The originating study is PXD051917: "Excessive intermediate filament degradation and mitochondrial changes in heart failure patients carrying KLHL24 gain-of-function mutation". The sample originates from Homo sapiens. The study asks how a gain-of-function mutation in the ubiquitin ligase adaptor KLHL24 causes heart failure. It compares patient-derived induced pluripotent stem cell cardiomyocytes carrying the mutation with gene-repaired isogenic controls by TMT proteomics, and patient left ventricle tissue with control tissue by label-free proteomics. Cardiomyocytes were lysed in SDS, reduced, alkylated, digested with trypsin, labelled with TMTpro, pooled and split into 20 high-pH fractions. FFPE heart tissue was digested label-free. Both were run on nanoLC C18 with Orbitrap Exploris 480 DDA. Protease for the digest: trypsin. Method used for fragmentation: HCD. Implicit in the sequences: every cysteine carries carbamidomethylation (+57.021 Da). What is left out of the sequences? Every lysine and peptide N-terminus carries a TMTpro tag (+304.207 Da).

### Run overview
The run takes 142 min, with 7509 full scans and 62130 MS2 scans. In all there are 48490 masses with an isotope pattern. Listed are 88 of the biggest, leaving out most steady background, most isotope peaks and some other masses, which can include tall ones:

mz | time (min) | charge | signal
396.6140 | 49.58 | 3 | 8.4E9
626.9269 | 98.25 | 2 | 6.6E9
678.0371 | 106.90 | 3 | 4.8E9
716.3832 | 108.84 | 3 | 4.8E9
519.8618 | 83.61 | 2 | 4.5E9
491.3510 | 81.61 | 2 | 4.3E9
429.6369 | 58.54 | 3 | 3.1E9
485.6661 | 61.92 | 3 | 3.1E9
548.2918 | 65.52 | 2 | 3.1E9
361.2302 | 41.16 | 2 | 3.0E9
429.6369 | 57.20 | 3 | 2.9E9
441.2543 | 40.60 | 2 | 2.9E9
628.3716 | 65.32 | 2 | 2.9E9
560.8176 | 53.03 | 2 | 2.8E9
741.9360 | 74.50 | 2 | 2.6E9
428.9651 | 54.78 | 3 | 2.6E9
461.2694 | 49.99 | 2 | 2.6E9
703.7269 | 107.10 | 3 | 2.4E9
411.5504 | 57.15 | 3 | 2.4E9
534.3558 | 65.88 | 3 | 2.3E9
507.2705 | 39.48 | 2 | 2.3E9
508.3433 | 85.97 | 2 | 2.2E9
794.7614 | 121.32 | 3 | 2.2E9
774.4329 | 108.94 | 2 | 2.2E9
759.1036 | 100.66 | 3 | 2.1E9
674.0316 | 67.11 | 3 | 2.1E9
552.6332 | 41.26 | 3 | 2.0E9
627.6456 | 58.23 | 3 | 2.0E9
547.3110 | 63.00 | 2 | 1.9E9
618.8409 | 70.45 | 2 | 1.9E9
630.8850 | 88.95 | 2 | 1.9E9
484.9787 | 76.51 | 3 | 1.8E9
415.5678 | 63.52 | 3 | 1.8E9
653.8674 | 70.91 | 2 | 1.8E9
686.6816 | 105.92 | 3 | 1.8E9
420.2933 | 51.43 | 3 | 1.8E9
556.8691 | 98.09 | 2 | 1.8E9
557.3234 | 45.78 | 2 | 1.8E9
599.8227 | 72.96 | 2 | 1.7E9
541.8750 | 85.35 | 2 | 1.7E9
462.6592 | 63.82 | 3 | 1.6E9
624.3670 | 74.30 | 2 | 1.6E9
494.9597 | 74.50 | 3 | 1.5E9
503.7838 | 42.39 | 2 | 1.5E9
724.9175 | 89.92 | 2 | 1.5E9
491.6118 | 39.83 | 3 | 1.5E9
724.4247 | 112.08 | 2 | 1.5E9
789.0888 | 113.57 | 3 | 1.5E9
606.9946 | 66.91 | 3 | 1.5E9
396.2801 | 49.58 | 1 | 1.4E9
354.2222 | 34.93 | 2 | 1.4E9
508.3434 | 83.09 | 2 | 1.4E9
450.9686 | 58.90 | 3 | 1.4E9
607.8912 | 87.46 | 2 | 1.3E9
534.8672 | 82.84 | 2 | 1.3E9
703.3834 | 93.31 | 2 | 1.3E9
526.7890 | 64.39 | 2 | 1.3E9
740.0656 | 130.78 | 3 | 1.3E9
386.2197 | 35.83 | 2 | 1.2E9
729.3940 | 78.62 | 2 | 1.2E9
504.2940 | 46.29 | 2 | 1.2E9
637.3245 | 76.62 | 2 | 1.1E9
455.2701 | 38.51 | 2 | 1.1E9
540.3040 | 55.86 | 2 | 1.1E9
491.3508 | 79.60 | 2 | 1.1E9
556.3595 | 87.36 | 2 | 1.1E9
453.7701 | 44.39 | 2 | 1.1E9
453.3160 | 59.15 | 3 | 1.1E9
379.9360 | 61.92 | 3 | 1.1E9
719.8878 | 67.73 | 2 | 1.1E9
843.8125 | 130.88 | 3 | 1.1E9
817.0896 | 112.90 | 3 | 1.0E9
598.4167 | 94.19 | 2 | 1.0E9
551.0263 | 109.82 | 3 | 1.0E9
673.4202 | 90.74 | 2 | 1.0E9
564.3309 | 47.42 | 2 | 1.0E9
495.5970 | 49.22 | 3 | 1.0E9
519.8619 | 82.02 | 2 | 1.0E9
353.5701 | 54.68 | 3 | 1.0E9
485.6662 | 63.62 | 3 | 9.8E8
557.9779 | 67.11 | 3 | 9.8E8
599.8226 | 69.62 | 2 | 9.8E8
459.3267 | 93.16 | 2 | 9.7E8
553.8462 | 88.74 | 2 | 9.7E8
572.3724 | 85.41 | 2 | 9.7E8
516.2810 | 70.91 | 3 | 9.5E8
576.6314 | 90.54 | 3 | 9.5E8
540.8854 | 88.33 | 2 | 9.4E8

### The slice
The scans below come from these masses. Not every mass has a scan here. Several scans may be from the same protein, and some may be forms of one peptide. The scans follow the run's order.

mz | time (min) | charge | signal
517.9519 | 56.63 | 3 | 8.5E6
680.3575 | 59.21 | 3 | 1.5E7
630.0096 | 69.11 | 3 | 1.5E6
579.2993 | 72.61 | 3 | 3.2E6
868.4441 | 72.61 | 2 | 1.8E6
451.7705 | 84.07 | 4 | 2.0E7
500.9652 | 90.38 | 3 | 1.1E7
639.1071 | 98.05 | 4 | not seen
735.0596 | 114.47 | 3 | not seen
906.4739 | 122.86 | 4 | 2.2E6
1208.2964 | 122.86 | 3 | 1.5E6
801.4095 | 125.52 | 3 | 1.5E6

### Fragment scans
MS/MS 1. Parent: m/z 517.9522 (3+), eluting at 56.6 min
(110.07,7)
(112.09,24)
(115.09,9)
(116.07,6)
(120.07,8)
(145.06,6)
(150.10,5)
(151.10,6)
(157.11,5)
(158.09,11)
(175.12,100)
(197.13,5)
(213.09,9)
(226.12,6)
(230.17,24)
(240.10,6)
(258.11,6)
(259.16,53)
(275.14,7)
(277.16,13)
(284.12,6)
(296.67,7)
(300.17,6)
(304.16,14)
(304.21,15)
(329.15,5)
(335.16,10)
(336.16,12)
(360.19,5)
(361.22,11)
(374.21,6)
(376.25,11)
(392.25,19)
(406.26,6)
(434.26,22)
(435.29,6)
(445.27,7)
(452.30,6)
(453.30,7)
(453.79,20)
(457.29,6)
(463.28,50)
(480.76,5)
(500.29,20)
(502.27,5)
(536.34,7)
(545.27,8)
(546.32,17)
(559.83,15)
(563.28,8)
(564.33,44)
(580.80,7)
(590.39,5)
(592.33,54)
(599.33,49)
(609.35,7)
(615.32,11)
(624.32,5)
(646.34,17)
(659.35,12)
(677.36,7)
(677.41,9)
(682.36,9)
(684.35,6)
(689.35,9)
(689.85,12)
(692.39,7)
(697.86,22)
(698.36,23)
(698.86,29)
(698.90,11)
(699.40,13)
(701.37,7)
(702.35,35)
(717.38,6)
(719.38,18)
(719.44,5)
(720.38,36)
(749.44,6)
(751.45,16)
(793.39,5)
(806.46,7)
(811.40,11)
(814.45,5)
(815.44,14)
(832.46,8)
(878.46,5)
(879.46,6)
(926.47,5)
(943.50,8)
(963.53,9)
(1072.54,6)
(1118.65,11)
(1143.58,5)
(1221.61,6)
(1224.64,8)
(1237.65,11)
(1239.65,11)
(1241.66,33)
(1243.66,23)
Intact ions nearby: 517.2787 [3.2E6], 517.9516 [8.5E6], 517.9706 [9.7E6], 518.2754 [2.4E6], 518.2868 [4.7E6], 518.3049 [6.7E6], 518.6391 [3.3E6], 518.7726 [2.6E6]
Marked peaks:
* 112.09 = imm. R-17
* 157.11 = y(1)-18
* 158.09 = y(1)-17
* 175.12 = y(1)
* 259.16 = y(4)^2
* 329.15 = int AEQ
* 360.19 = y(6)^2
* 392.25 = b(1)
* 435.29 = a(2)
* 445.27 = b(2)-18
* 463.28 = b(2)
* 480.76 = y(8)^2
* 500.29 = y(4)-17
* 564.33 = a(3)
* 580.80 = y(10)^2
* 592.33 = b(3)
* 615.32 = y(5)-17
* 692.39 = a(4)
* 701.37 = y(6)-18
* 702.35 = y(6)-17
* 719.38 = y(6)
* 720.38 = b(4)
* 814.45 = y(7)-18
* 815.44 = y(7)-17
* 832.46 = y(7)
* 943.50 = y(8)-17
* 1072.54 = y(9)-17
* 1143.58 = y(10)-17
What it could be:
1. SAEQISDSVRR: 0.99
From: Protein SCO2 homolog, mitochondrial (SCO2, O43819)
Probably co-isolated: ASTIEM[Oxidation]PQQAR (3+, m/z 517.94): y(3) 374.21, y(4) 502.27, y(5) 599.33, b(4) 677.41, b(5) 806.46

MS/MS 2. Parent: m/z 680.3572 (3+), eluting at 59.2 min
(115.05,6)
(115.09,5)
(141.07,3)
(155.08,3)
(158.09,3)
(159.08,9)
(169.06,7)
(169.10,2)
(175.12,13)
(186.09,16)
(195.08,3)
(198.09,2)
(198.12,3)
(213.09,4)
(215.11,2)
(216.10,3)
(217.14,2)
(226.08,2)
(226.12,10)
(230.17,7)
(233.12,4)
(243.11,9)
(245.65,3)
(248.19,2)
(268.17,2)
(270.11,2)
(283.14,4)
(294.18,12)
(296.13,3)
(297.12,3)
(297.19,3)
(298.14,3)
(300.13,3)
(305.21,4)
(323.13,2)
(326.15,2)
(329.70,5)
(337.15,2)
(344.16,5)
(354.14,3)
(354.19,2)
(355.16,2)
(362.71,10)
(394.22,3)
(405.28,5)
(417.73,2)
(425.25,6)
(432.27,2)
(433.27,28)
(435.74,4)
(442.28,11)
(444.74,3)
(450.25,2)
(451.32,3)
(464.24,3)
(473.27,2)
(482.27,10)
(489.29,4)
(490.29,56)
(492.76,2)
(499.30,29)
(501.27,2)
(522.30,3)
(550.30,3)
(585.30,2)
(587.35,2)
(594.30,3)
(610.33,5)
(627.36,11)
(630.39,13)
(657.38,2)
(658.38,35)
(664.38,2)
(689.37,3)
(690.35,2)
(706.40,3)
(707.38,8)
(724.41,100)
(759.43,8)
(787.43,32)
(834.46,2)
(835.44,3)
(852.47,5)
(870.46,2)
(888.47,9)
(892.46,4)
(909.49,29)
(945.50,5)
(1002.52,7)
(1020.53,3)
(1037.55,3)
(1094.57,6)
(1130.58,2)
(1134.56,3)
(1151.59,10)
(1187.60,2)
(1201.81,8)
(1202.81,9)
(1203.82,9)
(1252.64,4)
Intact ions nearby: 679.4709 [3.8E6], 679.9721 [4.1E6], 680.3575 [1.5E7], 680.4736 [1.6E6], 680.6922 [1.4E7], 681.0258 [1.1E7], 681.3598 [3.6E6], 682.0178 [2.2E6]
Marked peaks:
* 115.05 = int GG
* 141.07 = int TG-18
* 155.08 = int GP
* 158.09 = y(1)-17
* 159.08 = int TG
* 169.10 = int PA
* 175.12 = y(1)
* 186.09 = int GQ
* 198.09 = int TGG-18
* 198.12 = int QP-28
* 216.10 = int TGG
* 226.12 = int QP
* 243.11 = int GGQ
* 268.17 = int PGL
* 283.14 = int GQP
* 298.14 = int PAE
* 300.13 = int GGQG
* 305.21 = cleaved tag
* 344.16 = int TGGQ
* 354.19 = y(7)-17^2
* 355.16 = int GPAE
* 362.71 = y(7)^2
* 405.28 = a(1)
* 425.25 = y(4)-17
* 433.27 = b(1)
* 442.28 = y(4)
* 473.27 = b(2)-17
* 482.27 = y(5)-17
* 490.29 = b(2)
* 499.30 = y(5)
* 550.30 = int PQGPGL
* 587.35 = b(3)
* 610.33 = y(6)-17
* 627.36 = y(6)
* 630.39 = a(4)
* 658.38 = b(4)
* 707.38 = y(7)-17
* 724.41 = y(7)
* 759.43 = a(5)
* 787.43 = b(5)
* 835.44 = y(8)-17
* 852.47 = y(8)
* 870.46 = b(6)-18
* 888.47 = b(6)
* 892.46 = y(9)-17
* 909.49 = y(9)
* 945.50 = b(7)
* 1002.52 = b(8)
* 1020.53 = y(10)-17
* 1037.55 = y(10)
* 1094.57 = y(11)
* 1130.58 = b(9)
* 1134.56 = y(12)-17
* 1151.59 = y(12)
* 1187.60 = b(10)
* 1252.64 = y(13)
What it could be:
1. QGPAETGGQGQPQGPGLR: 0.99
From: Protein SCO2 homolog, mitochondrial (SCO2, O43819)

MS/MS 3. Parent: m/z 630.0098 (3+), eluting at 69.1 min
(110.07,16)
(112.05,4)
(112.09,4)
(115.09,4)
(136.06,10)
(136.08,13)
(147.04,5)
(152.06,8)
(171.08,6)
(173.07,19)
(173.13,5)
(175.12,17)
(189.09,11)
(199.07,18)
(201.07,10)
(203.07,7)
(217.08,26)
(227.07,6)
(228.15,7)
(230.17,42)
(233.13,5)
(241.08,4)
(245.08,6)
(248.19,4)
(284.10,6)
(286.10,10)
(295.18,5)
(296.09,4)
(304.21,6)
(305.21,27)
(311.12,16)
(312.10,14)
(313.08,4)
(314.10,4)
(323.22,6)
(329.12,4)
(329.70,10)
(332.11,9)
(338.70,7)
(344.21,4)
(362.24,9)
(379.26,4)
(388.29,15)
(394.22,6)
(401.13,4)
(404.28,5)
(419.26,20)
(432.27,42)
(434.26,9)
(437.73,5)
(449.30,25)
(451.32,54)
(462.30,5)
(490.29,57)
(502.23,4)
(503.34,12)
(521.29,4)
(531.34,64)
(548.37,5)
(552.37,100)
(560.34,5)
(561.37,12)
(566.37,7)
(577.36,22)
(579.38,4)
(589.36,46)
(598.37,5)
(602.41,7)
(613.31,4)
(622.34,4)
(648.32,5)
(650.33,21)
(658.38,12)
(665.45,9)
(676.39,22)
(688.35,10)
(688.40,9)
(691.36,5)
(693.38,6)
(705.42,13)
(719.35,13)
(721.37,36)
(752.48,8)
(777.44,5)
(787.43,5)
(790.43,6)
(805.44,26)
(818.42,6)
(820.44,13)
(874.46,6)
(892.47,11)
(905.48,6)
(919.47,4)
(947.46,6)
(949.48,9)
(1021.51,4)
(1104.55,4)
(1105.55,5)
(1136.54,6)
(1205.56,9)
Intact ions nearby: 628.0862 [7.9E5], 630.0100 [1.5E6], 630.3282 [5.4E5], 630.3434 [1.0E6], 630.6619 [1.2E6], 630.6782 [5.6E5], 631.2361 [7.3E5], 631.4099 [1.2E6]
Marked peaks:
* 305.21 = cleaved tag
* 314.10 = int SED-18
* 332.11 = int SED
* 362.24 = b(1)
* 434.26 = y(5)^2
* 451.32 = y(1)
* 462.30 = a(2)
* 490.29 = b(2)
* 552.37 = y(2)
* 561.37 = a(3)
* 589.36 = b(3)
* 650.33 = y(9)^2
* 658.38 = b(4)-18
* 665.45 = y(3)
* 676.39 = b(4)
* 691.36 = y(10)-17^2
* 752.48 = y(4)
* 777.44 = a(5)
* 787.43 = b(5)-18
* 805.44 = b(5)
* 874.46 = b(6)-18
* 892.47 = b(6)
* 1021.51 = b(7)
* 1136.54 = b(8)
* 1205.56 = b(9)-18
What it could be:
1. GQVSESEDSITK: 0.99
From: Chromosome-associated kinesin KIF4A (KIF4A, O95239)

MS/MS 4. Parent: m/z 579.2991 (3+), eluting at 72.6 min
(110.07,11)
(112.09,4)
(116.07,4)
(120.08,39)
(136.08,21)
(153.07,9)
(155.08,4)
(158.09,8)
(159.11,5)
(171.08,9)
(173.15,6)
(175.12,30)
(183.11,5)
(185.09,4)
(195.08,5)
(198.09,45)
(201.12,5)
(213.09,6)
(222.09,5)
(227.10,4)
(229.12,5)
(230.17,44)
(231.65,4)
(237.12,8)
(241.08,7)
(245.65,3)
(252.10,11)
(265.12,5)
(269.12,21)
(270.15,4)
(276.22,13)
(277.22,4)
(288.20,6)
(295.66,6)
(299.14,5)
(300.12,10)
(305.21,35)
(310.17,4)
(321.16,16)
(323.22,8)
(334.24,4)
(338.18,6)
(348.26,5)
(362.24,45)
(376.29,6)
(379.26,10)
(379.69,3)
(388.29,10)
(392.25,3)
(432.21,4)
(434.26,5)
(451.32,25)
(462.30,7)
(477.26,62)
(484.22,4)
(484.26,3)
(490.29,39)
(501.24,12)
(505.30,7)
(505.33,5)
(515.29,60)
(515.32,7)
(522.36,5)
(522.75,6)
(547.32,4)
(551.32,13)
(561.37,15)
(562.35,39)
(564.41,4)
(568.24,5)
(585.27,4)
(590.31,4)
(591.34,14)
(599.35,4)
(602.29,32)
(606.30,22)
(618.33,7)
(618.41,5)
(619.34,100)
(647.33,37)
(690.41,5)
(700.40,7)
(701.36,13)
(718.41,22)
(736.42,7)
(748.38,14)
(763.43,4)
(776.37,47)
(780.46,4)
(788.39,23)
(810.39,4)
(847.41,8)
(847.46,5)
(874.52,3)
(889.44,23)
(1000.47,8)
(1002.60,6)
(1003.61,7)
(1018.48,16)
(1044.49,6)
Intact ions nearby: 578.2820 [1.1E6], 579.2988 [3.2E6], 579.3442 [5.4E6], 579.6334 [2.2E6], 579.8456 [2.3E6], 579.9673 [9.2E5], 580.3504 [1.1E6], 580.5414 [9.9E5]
Marked peaks:
* 112.09 = imm. R-17
* 136.08 = imm. Y
* 158.09 = y(1)-17
* 175.12 = y(1)
* 305.21 = cleaved tag
* 321.16 = y(2)-17
* 334.24 = a(1)
* 338.18 = y(2)
* 362.24 = b(1)
* 462.30 = a(2)
* 484.22 = y(3)-17
* 490.29 = b(2)
* 501.24 = y(3)
* 585.27 = y(4)-17
* 591.34 = a(3)
* 602.29 = y(4)
* 619.34 = b(3)
* 690.41 = a(4)
* 700.40 = b(4)-18
* 701.36 = y(5)
* 718.41 = b(4)
* 788.39 = y(6)
* 889.44 = y(7)
* 1000.47 = y(8)-18
* 1018.48 = y(8)
What it could be:
1. GQEVETSVTYYR: 0.99
From: Cytochrome b5 type B (CYB5B, O43169)

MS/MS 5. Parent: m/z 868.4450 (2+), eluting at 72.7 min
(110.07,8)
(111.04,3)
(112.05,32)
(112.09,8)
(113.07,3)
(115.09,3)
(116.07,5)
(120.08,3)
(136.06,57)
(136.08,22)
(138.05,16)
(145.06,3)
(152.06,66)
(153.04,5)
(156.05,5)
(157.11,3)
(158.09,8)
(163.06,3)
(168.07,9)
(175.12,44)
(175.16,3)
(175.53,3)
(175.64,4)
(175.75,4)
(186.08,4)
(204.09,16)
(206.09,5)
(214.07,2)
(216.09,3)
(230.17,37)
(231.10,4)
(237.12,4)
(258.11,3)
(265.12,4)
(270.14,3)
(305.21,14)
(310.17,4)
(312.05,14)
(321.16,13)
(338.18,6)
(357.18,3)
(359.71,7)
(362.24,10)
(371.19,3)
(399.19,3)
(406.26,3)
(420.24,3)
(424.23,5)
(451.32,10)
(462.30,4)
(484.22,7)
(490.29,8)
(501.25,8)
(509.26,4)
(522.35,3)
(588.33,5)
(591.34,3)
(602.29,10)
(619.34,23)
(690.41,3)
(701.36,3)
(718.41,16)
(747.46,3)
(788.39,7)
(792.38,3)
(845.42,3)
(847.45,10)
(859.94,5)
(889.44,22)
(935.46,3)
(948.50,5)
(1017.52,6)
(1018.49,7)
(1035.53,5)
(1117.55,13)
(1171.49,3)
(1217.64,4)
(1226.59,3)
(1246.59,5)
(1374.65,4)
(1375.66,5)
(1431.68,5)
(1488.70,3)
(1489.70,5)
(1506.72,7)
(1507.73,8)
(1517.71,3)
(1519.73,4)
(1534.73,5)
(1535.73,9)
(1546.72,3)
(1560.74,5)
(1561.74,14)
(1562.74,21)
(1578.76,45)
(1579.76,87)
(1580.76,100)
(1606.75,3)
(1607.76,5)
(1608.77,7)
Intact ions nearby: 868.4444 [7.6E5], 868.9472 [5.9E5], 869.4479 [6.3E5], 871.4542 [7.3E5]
The same neutral mass as scan 4, in a different charge state and at about the same time. The peaks in common include that scan's y(1), y(2), y(3), y(4), y(5), y(6), y(7) and y(8).
Marked peaks:
* 112.09 = imm. R-17
* 136.08 = imm. Y
* 157.11 = y(1)-18
* 158.09 = y(1)-17
* 175.12 = y(1)
* 305.21 = cleaved tag
* 321.16 = y(2)-17
* 338.18 = y(2)
* 357.18 = int QEV
* 362.24 = b(1)
* 462.30 = a(2)
* 484.22 = y(3)-17
* 490.29 = b(2)
* 501.25 = y(3)
* 591.34 = a(3)
* 602.29 = y(4)
* 619.34 = b(3)
* 690.41 = a(4)
* 701.36 = y(5)
* 718.41 = b(4)
* 788.39 = y(6)
* 847.45 = b(5)
* 859.94 = prec-17^2
* 889.44 = y(7)
* 948.50 = b(6)
* 1017.52 = b(7)-18
* 1018.49 = y(8)
* 1035.53 = b(7)
* 1117.55 = y(9)
* 1217.64 = b(9)-18
* 1246.59 = y(10)
* 1374.65 = y(11)
* 1375.66 = y(11) 13C
What it could be:
1. GQEVETSVTYYR: 0.99
From: Cytochrome b5 type B (CYB5B, O43169)

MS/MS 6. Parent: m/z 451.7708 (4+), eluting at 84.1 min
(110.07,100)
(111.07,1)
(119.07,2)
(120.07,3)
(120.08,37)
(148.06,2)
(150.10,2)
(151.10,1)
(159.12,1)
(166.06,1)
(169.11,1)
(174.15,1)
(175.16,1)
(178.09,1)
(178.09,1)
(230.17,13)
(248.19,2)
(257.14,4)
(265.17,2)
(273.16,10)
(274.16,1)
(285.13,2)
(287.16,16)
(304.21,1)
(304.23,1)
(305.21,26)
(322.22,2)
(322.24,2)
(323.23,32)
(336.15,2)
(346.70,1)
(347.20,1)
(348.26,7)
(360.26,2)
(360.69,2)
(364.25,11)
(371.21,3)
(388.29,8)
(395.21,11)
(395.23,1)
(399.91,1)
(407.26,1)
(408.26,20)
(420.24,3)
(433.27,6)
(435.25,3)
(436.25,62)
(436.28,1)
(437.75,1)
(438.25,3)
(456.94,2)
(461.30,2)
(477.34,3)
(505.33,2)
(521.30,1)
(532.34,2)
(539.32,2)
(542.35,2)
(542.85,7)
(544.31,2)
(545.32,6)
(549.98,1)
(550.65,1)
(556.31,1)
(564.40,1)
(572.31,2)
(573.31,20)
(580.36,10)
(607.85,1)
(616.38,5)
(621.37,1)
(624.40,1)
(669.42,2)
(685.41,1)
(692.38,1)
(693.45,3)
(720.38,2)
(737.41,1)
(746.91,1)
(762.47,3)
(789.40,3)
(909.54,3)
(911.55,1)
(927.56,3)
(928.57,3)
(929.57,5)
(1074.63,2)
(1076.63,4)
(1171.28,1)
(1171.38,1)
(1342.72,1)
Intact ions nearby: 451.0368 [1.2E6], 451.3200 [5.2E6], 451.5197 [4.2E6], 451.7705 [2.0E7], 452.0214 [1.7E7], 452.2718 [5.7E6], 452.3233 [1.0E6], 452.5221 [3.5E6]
Marked peaks:
* 110.07 = imm. H
* 120.08 = imm. F
* 257.14 = int HF-28
* 285.13 = int HF
* 287.16 = b(2)^2
* 305.21 = cleaved tag
* 360.69 = b(3)^2
* 408.26 = a(1)
* 436.25 = b(1)
* 456.94 = y(8)^3
* 542.85 = y(6)^2
* 545.32 = a(2)
* 564.40 = y(2)
* 573.31 = b(2)
* 616.38 = y(7)^2
* 692.38 = a(3)
* 720.38 = b(3)
What it could be:
1. MHFNHRLLK: 0.80
From: Kynurenine 3-monooxygenase (KMO, O15229), if the peptide is right

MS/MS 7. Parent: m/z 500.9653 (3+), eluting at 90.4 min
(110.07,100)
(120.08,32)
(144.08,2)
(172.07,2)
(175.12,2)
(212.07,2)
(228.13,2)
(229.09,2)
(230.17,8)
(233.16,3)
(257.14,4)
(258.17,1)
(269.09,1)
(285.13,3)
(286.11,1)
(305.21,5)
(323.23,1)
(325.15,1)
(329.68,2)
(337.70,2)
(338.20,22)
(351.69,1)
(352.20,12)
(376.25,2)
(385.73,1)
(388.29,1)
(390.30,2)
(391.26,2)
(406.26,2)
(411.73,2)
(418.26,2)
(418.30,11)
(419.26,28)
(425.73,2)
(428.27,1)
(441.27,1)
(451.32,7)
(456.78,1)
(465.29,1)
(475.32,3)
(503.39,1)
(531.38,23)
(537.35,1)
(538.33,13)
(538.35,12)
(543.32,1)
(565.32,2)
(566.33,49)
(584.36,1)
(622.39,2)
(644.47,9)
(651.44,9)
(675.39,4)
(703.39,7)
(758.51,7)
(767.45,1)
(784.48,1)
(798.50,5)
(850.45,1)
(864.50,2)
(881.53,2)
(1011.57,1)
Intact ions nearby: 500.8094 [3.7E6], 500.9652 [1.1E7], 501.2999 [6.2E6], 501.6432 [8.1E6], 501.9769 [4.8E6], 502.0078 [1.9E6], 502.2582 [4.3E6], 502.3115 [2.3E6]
Marked peaks:
* 110.07 = imm. H
* 120.08 = imm. F
* 257.14 = int FH-28
* 285.13 = int FH
* 305.21 = cleaved tag
* 352.20 = b(3)^2
* 391.26 = a(1)
* 419.26 = b(1)
* 425.73 = b(4)^2
* 451.32 = y(1)
* 538.33 = a(2)
* 538.35 = y(2)
* 566.33 = b(2)
* 651.44 = y(3)
* 675.39 = a(3)
* 703.39 = b(3)
* 798.50 = y(4)
* 850.45 = b(4)
What it could be:
1. NFHFLSK: 0.99
From: Trans-2,3-enoyl-CoA reductase-like (TECRL, Q5HYJ1)

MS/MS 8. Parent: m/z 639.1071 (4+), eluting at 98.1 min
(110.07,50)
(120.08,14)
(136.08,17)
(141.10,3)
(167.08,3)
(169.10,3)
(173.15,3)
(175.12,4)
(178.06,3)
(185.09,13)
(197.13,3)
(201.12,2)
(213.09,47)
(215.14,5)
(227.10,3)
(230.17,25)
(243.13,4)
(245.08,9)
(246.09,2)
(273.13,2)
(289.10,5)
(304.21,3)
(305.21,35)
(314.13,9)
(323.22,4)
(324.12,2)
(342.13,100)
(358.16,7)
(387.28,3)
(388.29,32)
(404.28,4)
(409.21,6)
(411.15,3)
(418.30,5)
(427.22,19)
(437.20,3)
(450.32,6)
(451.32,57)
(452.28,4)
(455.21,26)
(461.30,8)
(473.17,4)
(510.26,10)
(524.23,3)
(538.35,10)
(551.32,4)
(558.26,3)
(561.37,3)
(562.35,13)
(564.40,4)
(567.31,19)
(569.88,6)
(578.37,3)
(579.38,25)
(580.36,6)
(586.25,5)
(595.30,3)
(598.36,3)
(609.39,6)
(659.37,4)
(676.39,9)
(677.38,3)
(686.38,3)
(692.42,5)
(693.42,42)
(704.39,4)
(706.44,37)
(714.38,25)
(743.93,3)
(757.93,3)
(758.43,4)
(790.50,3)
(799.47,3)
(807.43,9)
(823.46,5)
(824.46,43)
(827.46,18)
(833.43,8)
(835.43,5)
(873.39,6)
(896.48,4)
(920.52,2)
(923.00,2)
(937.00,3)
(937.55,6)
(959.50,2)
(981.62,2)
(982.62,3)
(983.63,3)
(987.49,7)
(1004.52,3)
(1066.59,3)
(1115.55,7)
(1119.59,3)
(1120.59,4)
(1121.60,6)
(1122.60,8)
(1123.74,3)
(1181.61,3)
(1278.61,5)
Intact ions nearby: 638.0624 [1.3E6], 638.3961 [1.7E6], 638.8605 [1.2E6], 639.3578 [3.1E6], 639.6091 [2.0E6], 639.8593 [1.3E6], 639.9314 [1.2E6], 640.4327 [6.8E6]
Marked peaks:
* 110.07 = imm. H
* 120.08 = imm. F
* 136.08 = imm. Y
* 305.21 = cleaved tag
* 451.32 = y(1)
* 452.28 = b(1)
* 538.35 = y(2)
* 567.31 = b(2)
* 569.88 = y(5)^2
* 609.39 = y(3)
* 686.38 = a(3)
* 706.44 = y(4)
* 714.38 = b(3)
* 799.47 = a(4)
* 827.46 = b(4)
* 920.52 = y(10)^2
* 959.50 = a(5)
* 987.49 = b(5)
* 1115.55 = b(6)
* 1278.61 = b(7)
What it could be:
1. FDFLCQYHKPASK: 0.99
From: Obg-like ATPase 1 (OLA1, Q9NTK5)

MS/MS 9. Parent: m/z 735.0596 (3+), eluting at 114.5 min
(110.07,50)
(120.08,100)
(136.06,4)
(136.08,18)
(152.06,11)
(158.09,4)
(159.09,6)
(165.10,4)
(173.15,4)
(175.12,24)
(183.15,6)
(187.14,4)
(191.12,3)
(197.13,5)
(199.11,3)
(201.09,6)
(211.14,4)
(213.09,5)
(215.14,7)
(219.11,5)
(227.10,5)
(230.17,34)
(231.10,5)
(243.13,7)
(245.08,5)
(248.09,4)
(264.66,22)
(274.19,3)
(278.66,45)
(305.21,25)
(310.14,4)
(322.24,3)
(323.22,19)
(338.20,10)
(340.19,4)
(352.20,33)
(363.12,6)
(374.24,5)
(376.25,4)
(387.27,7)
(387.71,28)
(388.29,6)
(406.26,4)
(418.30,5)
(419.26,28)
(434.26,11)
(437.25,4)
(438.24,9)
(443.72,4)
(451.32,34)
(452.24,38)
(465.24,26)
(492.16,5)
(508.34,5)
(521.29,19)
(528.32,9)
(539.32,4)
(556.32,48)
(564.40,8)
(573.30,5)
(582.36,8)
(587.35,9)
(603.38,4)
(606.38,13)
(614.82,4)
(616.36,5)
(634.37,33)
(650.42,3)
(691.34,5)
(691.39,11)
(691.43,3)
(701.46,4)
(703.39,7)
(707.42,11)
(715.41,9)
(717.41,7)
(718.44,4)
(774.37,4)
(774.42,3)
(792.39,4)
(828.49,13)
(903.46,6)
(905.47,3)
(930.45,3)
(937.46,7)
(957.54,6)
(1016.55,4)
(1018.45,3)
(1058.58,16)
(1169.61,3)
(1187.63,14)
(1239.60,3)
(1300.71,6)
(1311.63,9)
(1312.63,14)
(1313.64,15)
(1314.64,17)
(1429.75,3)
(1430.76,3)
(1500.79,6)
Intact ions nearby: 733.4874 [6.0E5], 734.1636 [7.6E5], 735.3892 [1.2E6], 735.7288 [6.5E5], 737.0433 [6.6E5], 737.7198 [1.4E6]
Marked peaks:
* 110.07 = imm. H
* 120.08 = imm. F
* 158.09 = y(1)-17
* 175.12 = y(1)
* 191.12 = int FA-28
* 201.09 = int AE
* 213.09 = int ET-18
* 215.14 = int EI-28
* 219.11 = int FA
* 231.10 = int ET
* 243.13 = int EI
* 274.19 = y(2)
* 278.66 = b(2)^2
* 305.21 = cleaved tag
* 352.20 = b(3)^2
* 387.27 = y(3)
* 387.71 = b(4)^2
* 419.26 = b(1)
* 443.72 = b(5)-17^2
* 452.24 = b(5)^2
* 528.32 = a(2)
* 556.32 = b(2)
* 573.30 = b(7)^2
* 587.35 = y(5)
* 614.82 = b(8)-18^2
* 703.39 = b(3)
* 715.41 = y(6)
* 774.42 = b(4)
* 828.49 = y(7)
* 903.46 = b(5)
* 957.54 = y(8)
* 1016.55 = b(6)
* 1058.58 = y(9)
* 1169.61 = y(10)-18
* 1187.63 = y(10)
* 1300.71 = y(11)
* 1429.75 = y(12)
* 1430.76 = y(12) 13C
* 1500.79 = y(13)
What it could be:
1. NHFAEIETELQAELVR: 0.99
From: Chromosome-associated kinesin KIF4A (KIF4A, O95239)

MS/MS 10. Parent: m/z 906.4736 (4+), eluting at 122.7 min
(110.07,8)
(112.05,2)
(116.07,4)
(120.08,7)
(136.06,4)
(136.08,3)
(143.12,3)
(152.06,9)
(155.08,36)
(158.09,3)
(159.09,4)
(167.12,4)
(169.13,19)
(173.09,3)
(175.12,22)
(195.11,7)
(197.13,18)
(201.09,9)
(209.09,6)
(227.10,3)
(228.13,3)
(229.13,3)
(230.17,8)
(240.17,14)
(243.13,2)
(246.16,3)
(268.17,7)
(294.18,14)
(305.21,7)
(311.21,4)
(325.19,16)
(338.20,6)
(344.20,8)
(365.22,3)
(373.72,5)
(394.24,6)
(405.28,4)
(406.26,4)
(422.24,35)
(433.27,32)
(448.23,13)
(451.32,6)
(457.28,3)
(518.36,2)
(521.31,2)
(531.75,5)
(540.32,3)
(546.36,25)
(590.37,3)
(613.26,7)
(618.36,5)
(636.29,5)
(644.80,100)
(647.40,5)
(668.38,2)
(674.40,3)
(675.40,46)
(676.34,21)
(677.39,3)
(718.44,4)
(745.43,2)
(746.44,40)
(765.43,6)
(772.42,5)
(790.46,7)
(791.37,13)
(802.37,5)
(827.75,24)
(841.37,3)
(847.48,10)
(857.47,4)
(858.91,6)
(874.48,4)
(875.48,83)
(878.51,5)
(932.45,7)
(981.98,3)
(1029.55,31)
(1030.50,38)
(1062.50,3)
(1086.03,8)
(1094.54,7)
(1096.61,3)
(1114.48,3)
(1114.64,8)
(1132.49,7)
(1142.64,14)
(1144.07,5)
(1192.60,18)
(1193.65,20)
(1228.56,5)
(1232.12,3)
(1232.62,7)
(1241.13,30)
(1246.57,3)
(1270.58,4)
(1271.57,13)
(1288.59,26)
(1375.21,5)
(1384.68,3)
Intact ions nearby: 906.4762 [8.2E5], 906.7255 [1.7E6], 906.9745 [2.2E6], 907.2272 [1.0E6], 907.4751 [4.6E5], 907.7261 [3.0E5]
Marked peaks:
* 120.08 = imm. F
* 155.08 = int PG
* 158.09 = y(1)-17
* 167.12 = int PP-28
* 169.13 = int PV-28
* 173.09 = int EA-28
* 175.12 = y(1)
* 195.11 = int PP
* 197.13 = int PV
* 201.09 = int EA
* 209.09 = int EP-18
* 227.10 = int EP
* 228.13 = int VQ
* 229.13 = y(2)-17
* 243.13 = int LE
* 246.16 = y(2)
* 268.17 = int PGL
* 294.18 = int PPV
* 305.21 = cleaved tag
* 325.19 = int PVQ
* 344.20 = int PVF
* 365.22 = int PGLP
* 405.28 = a(1)
* 422.24 = int PPVQ
* 433.27 = b(1)
* 448.23 = y(4)
* 457.28 = int PVFI
* 518.36 = a(2)
* 521.31 = int PVQPV
* 531.75 = y(9)^2
* 546.36 = b(2)
* 613.26 = int PERDD
* 618.36 = int PPVQPV
* 636.29 = y(11)-17^2
* 644.80 = y(11)^2
* 647.40 = a(3)
* 668.38 = int PVQPVF
* 675.40 = b(3)
* 676.34 = y(6)
* 718.44 = a(4)
* 746.44 = b(4)
* 791.37 = y(7)
* 802.37 = y(14)^2
* 827.75 = y(22)^3
* 847.48 = a(5)
* 857.47 = b(5)-18
* 858.91 = y(15)^2
* 875.48 = b(5)
* 932.45 = y(16)^2
* 981.98 = y(17)^2
* 1029.55 = b(7)
* 1030.50 = y(18)^2
* 1062.50 = y(9)
* 1086.03 = y(19)-17^2
* 1094.54 = y(19)^2
* 1114.64 = a(8)
* 1142.64 = b(8)
* 1144.07 = y(20)^2
* 1192.60 = y(21)^2
* 1232.12 = y(22)-18^2
* 1232.62 = y(22)-17^2
* 1241.13 = y(22)^2
* 1270.58 = y(11)-18
* 1271.57 = y(11)-17
* 1288.59 = y(11)
What it could be:
1. QLEAEPGLPPVQPVFITVDPERDDVEAMAR: 0.99
From: Protein SCO2 homolog, mitochondrial (SCO2, O43819)

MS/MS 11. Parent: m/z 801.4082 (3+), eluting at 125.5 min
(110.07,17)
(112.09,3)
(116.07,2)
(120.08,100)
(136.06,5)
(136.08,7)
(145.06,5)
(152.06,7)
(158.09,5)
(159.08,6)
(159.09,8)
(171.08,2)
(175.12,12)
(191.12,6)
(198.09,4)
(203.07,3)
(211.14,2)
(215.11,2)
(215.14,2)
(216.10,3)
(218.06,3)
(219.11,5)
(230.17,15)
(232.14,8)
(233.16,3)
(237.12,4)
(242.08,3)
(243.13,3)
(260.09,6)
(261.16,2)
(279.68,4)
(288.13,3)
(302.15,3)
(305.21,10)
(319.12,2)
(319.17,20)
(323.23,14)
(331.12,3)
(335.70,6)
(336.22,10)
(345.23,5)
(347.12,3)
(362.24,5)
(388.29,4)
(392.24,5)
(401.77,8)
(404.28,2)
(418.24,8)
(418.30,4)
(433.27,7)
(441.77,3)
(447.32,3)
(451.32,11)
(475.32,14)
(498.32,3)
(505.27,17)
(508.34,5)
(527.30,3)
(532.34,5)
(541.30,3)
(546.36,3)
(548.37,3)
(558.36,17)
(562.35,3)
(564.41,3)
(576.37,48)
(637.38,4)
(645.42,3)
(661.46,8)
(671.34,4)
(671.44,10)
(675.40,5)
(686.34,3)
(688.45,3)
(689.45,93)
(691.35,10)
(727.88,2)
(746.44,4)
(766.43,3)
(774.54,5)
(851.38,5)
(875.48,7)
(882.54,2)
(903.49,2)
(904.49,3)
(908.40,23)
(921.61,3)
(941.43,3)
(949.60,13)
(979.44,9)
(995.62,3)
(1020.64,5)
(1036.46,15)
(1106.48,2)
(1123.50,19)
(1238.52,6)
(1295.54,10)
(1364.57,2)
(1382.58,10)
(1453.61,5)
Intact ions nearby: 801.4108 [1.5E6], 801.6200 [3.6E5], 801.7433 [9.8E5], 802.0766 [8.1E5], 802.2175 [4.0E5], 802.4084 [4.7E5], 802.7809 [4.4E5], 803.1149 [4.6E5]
Marked peaks:
* 112.09 = imm. R-17
* 120.08 = imm. F
* 145.06 = int SG
* 158.09 = y(1)-17
* 159.08 = int AS
* 159.09 = imm. W
* 175.12 = y(1)
* 191.12 = int FA-28
* 198.09 = int ASG-18
* 203.07 = int DS
* 215.11 = y(2)-17
* 215.14 = int LT
* 216.10 = int ASG
* 218.06 = int GC
* 219.11 = int FA
* 232.14 = y(2)
* 233.16 = int LF-28
* 242.08 = int SGD-18
* 260.09 = int SGD
* 261.16 = int LF
* 302.15 = y(3)-17
* 305.21 = cleaved tag
* 319.12 = int CW-28
* 319.17 = y(3)
* 331.12 = int ASGD
* 347.12 = int CW
* 362.24 = b(1)
* 418.24 = y(4)
* 447.32 = a(2)
* 475.32 = b(2)
* 505.27 = y(5)
* 548.37 = a(3)
* 558.36 = b(3)-18
* 576.37 = b(3)
* 661.46 = a(4)
* 671.44 = b(4)-18
* 689.45 = b(4)
* 691.35 = y(6)
* 851.38 = y(7)
* 908.40 = y(8)
* 921.61 = a(6)
* 949.60 = b(6)
* 979.44 = y(9)
* 1020.64 = b(7)
* 1036.46 = y(10)
* 1123.50 = y(11)
* 1238.52 = y(12)
* 1295.54 = y(13)
* 1364.57 = y(14)-18
* 1382.58 = y(14)
* 1453.61 = y(15)
What it could be:
1. GLTLLFASGDSGAGCWSVSGR: 0.99
From: Tripeptidyl-peptidase 1 (TPP1, O14773)

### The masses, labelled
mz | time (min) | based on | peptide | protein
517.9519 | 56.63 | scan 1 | SAEQISDSVRR | SCO2
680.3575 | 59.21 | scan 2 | QGPAETGGQGQPQGPGLR | SCO2
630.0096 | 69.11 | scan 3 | GQVSESEDSITK | KIF4A
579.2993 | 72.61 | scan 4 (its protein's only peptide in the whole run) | GQEVETSVTYYR | CYB5B (rests on one peptide)
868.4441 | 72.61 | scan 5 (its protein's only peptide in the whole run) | GQEVETSVTYYR | CYB5B (rests on one peptide)
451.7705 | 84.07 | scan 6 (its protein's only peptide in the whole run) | MHFNHRLLK (uncertain) | KMO, if the peptide is right (rests on one peptide)
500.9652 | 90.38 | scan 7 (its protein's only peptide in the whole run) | NFHFLSK | TECRL (rests on one peptide)
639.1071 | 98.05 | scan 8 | FDFLCQYHKPASK | OLA1
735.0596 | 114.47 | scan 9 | NHFAEIETELQAELVR | KIF4A
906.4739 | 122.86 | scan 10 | QLEAEPGLPPVQPVFITVDPERDDVEAMAR | SCO2
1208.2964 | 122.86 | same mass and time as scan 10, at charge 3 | QLEAEPGLPPVQPVFITVDPERDDVEAMAR | SCO2
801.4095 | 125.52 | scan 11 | GLTLLFASGDSGAGCWSVSGR | TPP1

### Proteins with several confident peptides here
- Scans 1, 2 and 10: 3 peptides of Protein SCO2 homolog, mitochondrial (SCO2, O43819). These scans cover residues 41-58, 150-179 and 246-256 of its 266 residues.
- Scans 3 and 9: 2 peptides of Chromosome-associated kinesin KIF4A (KIF4A, O95239). These scans cover residues 807-818 and 907-922 of its 1232 residues.